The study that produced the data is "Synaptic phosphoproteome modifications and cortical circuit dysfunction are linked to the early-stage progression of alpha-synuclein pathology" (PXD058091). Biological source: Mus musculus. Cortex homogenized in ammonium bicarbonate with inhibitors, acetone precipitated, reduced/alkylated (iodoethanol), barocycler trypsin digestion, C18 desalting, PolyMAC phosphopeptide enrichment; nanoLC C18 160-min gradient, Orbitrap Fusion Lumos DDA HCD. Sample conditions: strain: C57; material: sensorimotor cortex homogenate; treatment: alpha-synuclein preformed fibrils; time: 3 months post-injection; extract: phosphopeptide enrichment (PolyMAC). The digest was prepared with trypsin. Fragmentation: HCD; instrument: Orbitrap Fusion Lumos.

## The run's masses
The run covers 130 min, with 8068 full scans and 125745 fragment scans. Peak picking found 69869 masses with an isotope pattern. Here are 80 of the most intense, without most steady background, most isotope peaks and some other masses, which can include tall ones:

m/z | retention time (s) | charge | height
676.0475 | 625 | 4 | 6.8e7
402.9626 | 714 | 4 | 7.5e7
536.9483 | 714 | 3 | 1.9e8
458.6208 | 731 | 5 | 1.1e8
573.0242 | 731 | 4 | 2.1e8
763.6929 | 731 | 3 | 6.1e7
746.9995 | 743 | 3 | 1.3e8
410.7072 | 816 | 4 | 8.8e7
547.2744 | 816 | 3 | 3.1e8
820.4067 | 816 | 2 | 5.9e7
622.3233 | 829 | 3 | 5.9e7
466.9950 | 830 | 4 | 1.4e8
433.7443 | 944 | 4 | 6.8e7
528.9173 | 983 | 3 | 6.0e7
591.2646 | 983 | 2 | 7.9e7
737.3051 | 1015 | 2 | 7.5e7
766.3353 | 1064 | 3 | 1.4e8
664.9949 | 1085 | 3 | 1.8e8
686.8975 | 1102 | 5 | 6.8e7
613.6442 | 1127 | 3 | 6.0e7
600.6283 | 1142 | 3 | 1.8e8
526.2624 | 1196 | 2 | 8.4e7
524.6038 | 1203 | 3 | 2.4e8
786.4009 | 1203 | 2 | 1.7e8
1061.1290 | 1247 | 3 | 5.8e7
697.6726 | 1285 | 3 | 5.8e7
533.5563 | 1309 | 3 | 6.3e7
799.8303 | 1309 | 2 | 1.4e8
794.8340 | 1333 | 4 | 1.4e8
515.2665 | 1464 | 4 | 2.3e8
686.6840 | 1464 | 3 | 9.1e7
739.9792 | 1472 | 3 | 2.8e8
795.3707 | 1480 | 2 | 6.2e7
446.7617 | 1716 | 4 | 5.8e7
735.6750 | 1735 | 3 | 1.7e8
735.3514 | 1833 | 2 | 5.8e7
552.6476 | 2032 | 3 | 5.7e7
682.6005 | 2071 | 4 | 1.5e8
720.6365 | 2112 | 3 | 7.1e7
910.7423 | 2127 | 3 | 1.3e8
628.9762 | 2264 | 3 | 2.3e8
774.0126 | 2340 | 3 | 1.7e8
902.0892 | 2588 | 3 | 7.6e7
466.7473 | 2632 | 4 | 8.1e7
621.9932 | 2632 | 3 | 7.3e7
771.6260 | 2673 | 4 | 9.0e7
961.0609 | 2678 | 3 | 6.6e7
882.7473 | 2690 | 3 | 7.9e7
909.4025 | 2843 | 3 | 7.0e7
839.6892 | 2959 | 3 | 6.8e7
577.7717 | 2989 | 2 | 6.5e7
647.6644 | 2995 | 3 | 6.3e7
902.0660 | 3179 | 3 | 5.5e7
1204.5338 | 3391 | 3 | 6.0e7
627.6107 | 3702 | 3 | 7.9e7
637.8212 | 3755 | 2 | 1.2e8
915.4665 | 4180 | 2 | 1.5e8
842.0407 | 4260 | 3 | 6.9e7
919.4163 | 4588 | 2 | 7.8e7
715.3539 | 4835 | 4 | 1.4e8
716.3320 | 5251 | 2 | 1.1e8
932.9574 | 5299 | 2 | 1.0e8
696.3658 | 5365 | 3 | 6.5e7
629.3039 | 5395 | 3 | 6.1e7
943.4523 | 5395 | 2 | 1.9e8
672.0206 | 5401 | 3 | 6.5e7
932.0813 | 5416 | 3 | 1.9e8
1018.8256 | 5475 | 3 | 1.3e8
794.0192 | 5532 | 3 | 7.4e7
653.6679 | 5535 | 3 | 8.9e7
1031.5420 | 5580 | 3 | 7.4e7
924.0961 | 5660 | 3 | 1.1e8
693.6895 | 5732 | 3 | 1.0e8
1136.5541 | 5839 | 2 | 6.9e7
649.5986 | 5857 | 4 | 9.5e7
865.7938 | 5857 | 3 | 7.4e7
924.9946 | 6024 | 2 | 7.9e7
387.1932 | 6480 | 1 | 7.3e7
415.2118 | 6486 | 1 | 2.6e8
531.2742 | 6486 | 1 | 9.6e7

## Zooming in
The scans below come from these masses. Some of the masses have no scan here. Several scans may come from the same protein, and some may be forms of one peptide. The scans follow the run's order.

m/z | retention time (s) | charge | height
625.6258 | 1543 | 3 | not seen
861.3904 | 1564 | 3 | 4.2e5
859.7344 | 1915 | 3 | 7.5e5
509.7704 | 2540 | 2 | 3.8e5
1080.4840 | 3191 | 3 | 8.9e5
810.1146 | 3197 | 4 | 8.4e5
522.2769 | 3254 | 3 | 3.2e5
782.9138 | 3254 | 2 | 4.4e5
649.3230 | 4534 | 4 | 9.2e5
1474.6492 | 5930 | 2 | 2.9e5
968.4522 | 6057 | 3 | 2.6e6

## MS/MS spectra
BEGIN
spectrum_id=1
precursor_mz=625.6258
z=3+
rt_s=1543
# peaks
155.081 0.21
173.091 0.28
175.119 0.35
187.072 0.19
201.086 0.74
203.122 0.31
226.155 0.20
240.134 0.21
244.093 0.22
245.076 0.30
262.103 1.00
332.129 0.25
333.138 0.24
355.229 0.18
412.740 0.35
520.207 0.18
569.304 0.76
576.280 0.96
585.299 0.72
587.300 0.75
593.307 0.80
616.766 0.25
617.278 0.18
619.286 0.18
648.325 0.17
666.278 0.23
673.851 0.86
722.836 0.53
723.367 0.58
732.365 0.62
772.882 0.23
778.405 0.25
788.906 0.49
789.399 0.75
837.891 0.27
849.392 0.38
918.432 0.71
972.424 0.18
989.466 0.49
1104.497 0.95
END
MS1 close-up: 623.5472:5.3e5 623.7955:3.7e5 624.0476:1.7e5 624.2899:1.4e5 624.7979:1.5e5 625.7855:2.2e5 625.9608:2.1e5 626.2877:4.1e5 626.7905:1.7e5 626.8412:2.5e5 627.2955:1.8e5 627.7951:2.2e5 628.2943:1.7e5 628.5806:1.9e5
Putative peptide: AEMVSTNIRHS(ph)PPAER
Probability: 60%
Could also be: AEMVS(ph)TNIRHSPPAER (20%); AEMVST(ph)NIRHSPPAER (10%)
The fragments leave the site open.
Assignments (top candidate):
mz,ion
173.091,a2
175.119,y1
201.086,b2
332.129,b3
569.304,y5
673.851,y12-H3PO4++
722.836,y12++
788.906,y14-H3PO4++
837.891,y14++

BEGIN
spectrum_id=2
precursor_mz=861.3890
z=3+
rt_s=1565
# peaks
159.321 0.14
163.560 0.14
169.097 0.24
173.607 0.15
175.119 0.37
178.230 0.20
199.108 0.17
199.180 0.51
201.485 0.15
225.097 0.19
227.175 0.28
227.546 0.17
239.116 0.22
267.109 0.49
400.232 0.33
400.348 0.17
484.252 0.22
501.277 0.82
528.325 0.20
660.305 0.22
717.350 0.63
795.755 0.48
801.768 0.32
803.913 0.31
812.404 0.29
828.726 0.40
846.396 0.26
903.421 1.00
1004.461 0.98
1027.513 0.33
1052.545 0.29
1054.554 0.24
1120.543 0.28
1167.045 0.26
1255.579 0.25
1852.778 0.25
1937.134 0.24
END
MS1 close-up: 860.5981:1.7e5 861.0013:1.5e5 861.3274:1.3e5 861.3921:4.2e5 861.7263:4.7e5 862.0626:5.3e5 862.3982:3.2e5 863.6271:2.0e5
Putative peptide: IISS(ph)HGC(cam)KVDNSSLTGESEPQTR
Probability: 30%
Could also be: IIS(ph)SHGC(cam)KVDNSSLTGESEPQTR (20%); IISSHGC(cam)KVDNS(ph)SLTGESEPQTR (20%); IISSHGC(cam)KVDNSS(ph)LTGESEPQTR (20%)
The fragments leave the site open.
Assignments (top candidate):
mz,ion
175.119,y1
199.180,a2
227.175,b2
484.252,y4-NH3
501.277,y4
717.350,y6
828.726,prec-H3PO4+++
846.396,y7
903.421,y8
1004.461,y9

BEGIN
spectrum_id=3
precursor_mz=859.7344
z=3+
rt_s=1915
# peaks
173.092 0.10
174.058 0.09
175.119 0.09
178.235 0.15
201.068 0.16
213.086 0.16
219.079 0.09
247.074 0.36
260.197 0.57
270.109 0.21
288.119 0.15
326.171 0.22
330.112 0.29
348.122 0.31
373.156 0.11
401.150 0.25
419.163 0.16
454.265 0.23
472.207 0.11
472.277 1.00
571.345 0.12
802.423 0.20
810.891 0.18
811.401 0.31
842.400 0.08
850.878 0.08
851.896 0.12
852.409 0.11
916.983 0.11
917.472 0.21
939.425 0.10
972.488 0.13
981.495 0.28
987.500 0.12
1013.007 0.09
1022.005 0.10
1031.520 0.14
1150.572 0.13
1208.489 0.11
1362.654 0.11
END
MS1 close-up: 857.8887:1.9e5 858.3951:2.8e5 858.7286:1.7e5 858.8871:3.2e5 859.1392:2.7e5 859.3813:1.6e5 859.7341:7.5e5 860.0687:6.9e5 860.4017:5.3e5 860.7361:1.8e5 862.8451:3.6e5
Putative peptide: MDTAVETQPTC(cam)RS(ph)PSHKVPDLK
Probability: 60%
Could also be: MDTAVETQPTC(cam)RSPS(ph)HKVPDLK (20%); MDTAVETQPT(ph)C(cam)RSPSHKVPDLK (10%)
The fragments leave the site open.
Assignments (top candidate):
mz,ion
173.092,internal TA
213.086,internal PD
219.079,a2
247.074,b2
260.197,y2
270.109,internal DTA-H2O
288.119,internal DTA
326.171,internal PDL
330.112,b3-H2O
348.122,b3
401.150,b4-H2O
419.163,b4
454.265,y4-H2O
472.277,y4
571.345,y5
802.423,y14-H3PO4++
842.400,y14-H2O++
916.983,y16-H3PO4++
981.495,y17-H3PO4++

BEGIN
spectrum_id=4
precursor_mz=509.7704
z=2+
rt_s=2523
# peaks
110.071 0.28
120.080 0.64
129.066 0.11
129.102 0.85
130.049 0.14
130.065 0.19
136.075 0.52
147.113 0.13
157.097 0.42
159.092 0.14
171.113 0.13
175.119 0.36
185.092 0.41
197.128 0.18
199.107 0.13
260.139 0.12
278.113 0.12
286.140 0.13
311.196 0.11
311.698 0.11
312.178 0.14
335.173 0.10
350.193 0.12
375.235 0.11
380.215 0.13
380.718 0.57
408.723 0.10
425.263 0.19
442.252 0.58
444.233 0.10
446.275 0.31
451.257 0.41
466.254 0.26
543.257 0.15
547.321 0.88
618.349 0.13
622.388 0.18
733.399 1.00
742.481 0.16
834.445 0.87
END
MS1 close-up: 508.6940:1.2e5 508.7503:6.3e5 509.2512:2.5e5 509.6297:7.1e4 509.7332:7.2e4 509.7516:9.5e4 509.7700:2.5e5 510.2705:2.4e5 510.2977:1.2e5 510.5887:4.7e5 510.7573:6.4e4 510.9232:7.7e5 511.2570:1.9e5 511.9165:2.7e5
Putative peptide: SPTWTALSR
Probability: 99%
Could also be: none
Assignments:
mz,ion
157.097,a2
159.092,immonium W
171.113,internal PT-CO
175.119,y1
185.092,b2
199.107,internal PT
286.140,b3
375.235,y3
408.723,y7-H2O++
446.275,y4
466.254,y8++
547.321,y5
733.399,y6
834.445,y7

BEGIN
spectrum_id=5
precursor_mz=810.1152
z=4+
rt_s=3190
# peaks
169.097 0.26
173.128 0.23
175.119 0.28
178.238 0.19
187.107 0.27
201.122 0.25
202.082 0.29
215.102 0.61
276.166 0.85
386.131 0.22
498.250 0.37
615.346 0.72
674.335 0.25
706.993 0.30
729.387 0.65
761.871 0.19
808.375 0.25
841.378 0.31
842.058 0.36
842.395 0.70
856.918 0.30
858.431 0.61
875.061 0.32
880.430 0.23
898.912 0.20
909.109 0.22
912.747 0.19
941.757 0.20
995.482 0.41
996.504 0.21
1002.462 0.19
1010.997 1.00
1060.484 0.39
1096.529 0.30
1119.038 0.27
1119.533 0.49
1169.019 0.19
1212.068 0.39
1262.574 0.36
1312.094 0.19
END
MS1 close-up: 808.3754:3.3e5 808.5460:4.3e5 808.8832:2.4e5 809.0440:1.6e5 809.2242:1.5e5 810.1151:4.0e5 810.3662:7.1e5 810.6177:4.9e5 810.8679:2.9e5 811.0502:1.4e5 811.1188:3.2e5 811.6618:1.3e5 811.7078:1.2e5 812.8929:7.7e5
Putative peptide: VDNSSLTGESEPQTRS(ph)PEFTHENPLETR
Probability: 40%
Could also be: VDNSSLTGESEPQT(ph)RSPEFTHENPLETR (40%); VDNSSLTGES(ph)EPQTRSPEFTHENPLETR (5%)
The fragments leave the site open.
Assignments (top candidate):
mz,ion
173.128,internal SL-CO
175.119,y1
187.107,a2
201.122,internal SL
202.082,internal NS
215.102,b2
276.166,y2
498.250,y8++
615.346,y5
706.993,y17+++
729.387,y6
858.431,y7
995.482,y8
1010.997,y17-H3PO4++
1096.529,y9
1119.038,y19-H3PO4++
1119.533,y19-H3PO4++ isotope
1212.068,y21-H3PO4++

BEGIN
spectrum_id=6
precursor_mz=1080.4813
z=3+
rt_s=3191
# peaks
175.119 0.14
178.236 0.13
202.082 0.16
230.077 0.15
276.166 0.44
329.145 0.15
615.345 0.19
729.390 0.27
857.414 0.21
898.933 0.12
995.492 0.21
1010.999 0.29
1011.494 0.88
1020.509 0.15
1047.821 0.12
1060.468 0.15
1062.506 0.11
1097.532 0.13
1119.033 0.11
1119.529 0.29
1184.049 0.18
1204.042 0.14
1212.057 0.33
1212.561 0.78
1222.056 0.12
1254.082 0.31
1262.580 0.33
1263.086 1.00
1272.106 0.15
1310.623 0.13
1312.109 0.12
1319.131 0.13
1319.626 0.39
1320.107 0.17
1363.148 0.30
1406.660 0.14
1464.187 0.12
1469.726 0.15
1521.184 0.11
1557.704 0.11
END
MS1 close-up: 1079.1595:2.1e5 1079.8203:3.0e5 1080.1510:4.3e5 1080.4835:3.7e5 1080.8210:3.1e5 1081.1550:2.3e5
Putative peptide: VDNSSLTGESEPQ(deam)TRS(ph)PEFTHENPLETR picked at isotope +1
Probability: 85%
Could also be: VDNSSLTGESEPQTRS(ph)PEFTHEN(deam)PLETR picked at isotope +1 (5%)
Assignments (top candidate):
mz,ion
175.119,y1
202.082,internal NS
230.077,internal DN
276.166,y2
329.145,b3
615.345,y5
729.390,y6
995.492,y8
1011.494,y17-H3PO4++
1060.468,y17++
1119.529,y19-H3PO4++
1184.049,y20-H3PO4++
1212.561,y21-H3PO4++
1263.086,y22-H3PO4++
1319.626,y23-H3PO4++
1363.148,y24-H3PO4++
1406.660,y25-H3PO4++
1521.184,y27-H3PO4++

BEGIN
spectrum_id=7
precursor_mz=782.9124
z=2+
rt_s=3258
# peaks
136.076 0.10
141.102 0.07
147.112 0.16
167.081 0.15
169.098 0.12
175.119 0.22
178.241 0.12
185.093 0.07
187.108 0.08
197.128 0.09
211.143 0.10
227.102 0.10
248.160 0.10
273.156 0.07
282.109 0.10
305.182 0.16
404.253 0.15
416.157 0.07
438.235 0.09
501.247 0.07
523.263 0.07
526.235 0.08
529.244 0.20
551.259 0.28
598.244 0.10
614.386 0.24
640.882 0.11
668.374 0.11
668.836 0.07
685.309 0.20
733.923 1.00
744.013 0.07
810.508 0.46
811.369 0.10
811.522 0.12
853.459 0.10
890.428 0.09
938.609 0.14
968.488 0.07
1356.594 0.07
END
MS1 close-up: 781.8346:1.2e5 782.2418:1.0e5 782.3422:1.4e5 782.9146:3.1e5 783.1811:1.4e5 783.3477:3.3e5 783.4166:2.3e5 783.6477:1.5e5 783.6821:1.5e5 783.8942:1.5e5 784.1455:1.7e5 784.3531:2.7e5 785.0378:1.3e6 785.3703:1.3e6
Putative peptide: SVS(ph)C(cam)LKPVPIVGTK
Probability: 85%
Could also be: S(ph)VSC(cam)LKPVPIVGTK (15%)
The fragments leave the site open.
Assignments (top candidate):
mz,ion
147.112,y1
169.098,b2-H2O
187.108,b2
197.128,internal PV
211.143,internal PI
248.160,y2
305.182,y3
404.253,y4
416.157,b4-H3PO4
529.244,b5-H3PO4
614.386,y6
733.923,prec-H3PO4++
810.508,y8
853.459,b8-H3PO4
938.609,y9

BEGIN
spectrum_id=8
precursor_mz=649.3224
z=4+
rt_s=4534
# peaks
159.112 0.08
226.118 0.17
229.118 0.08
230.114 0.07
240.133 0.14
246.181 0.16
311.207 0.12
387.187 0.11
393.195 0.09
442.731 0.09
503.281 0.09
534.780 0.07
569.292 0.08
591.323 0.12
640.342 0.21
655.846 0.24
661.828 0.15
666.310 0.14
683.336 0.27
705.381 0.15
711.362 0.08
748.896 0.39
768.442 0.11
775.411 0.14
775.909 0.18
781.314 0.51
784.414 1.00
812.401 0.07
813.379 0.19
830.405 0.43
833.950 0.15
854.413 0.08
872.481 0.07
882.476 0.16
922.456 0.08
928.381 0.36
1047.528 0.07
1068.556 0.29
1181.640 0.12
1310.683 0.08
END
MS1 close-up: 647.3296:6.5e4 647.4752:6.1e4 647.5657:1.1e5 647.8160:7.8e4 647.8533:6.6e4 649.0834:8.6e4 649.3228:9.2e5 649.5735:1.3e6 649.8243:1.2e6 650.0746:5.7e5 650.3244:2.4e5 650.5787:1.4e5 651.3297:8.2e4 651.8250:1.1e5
Putative peptide: S(ph)LKEENFVASVELWNKHQEVK
Probability: 99%
Could also be: none
Assignments:
mz,ion
229.118,internal VE
246.181,y2
311.207,b3-H3PO4
387.187,internal KEE
503.281,y4
534.780,y8++
569.292,b5-H3PO4
591.323,y9++
640.342,y5
655.846,y10++
683.336,b6-H3PO4
705.381,y11++
748.896,y12++
768.442,y6
775.411,y13-H2O++
775.909,y13-H2O++ isotope
781.314,b6
784.414,y13++
830.405,b7-H3PO4
833.950,y14++
882.476,y7
928.381,b7
1068.556,y8
1181.640,y9
1310.683,y10

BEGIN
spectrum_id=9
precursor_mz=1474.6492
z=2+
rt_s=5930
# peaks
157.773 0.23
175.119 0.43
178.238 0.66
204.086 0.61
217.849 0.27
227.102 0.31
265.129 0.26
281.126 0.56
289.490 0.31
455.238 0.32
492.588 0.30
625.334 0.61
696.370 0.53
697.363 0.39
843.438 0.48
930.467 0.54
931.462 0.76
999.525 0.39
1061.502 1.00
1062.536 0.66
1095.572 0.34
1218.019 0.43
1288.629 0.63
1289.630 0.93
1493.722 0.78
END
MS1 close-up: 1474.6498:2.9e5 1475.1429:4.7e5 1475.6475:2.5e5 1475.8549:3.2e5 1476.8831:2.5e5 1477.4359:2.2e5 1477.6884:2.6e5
Putative peptide: ASS(ph)PNSTVSNNSTEGFGGIMSFASSLYR
Probability: 30%
Could also be: ASSPNSTVSNNST(ph)EGFGGIMSFASSLYR (15%); ASSPNS(ph)TVSNNSTEGFGGIMSFASSLYR (10%); ASSPNSTVSNNS(ph)TEGFGGIMSFASSLYR (10%)
The fragments leave the site open.
Assignments (top candidate):
mz,ion
175.119,y1
625.334,y5
696.370,y6
843.438,y7
930.467,y8
1061.502,y9
1288.629,y12
1289.630,y12 isotope

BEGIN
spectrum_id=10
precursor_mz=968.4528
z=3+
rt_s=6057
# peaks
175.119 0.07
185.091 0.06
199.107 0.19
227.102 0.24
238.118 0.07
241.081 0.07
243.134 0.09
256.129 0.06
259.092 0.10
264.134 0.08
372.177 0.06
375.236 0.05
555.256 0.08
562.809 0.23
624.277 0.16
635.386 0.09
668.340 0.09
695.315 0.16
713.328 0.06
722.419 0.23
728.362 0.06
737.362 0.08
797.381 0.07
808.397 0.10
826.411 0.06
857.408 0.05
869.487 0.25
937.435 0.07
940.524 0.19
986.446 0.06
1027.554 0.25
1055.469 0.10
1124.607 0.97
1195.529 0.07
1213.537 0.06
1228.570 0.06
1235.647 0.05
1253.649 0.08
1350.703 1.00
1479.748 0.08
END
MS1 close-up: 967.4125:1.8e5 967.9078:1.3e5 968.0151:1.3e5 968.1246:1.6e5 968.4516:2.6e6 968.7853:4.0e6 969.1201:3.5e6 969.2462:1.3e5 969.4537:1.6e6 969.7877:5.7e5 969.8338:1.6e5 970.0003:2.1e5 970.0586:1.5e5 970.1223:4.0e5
Putative peptide: ASS(ph)PPYGALEEELEPEPSAFSFLSLR
Probability: 75%
Could also be: AS(ph)SPPYGALEEELEPEPSAFSFLSLR (25%)
The fragments leave the site open.
Assignments (top candidate):
mz,ion
175.119,y1
185.091,internal PS
199.107,internal EP-CO
227.102,internal EP
238.118,internal PSA-H2O
241.081,internal EE-H2O
243.134,internal LE
256.129,internal PSA
259.092,internal EE
372.177,internal LEE
375.236,y3
562.809,y10++
635.386,y5
713.328,b8-H3PO4
722.419,y6
826.411,b9-H3PO4
869.487,y7
940.524,y8
1027.554,y9
1124.607,y10
1213.537,b12-H3PO4
1235.647,y11-H2O
1253.649,y11
1350.703,y12
1479.748,y13

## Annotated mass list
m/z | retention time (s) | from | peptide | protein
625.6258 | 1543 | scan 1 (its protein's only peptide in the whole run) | AEMVSTNIRHS(ph)PPAER (site uncertain) | Camta1 (rests on one peptide)
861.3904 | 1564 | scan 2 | IISS(ph)HGC(cam)KVDNSSLTGESEPQTR (site uncertain) | Atp1a2
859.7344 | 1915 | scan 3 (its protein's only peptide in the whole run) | MDTAVETQPTC(cam)RS(ph)PSHKVPDLK (site uncertain) | Chrna4 (rests on one peptide)
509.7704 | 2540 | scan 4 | SPTWTALSR | Atp1a2
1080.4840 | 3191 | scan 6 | VDNSSLTGESEPQ(deam)TRS(ph)PEFTHENPLETR picked at isotope +1 | Atp1a2
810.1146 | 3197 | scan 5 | VDNSSLTGESEPQTRS(ph)PEFTHENPLETR (site uncertain) | Atp1a2
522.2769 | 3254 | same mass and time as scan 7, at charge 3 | SVS(ph)C(cam)LKPVPIVGTK (site uncertain) | Sccpdh
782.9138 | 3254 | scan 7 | SVS(ph)C(cam)LKPVPIVGTK (site uncertain) | Sccpdh
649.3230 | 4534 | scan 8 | S(ph)LKEENFVASVELWNKHQEVK | Madd
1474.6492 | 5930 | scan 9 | ASS(ph)PNSTVSNNSTEGFGGIMSFASSLYR (only a guess) | Madd, if the peptide is right
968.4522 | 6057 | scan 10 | ASS(ph)PPYGALEEELEPEPSAFSFLSLR (site uncertain) | Spata2l

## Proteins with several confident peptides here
- Scans 2, 4, 5 and 6: 3 peptides of Sodium/potassium-transporting ATPase subunit alpha-2 (Atp1a2, Q6PIE5). These scans cover residues 203-238 and 413-421 of its 1020 residues.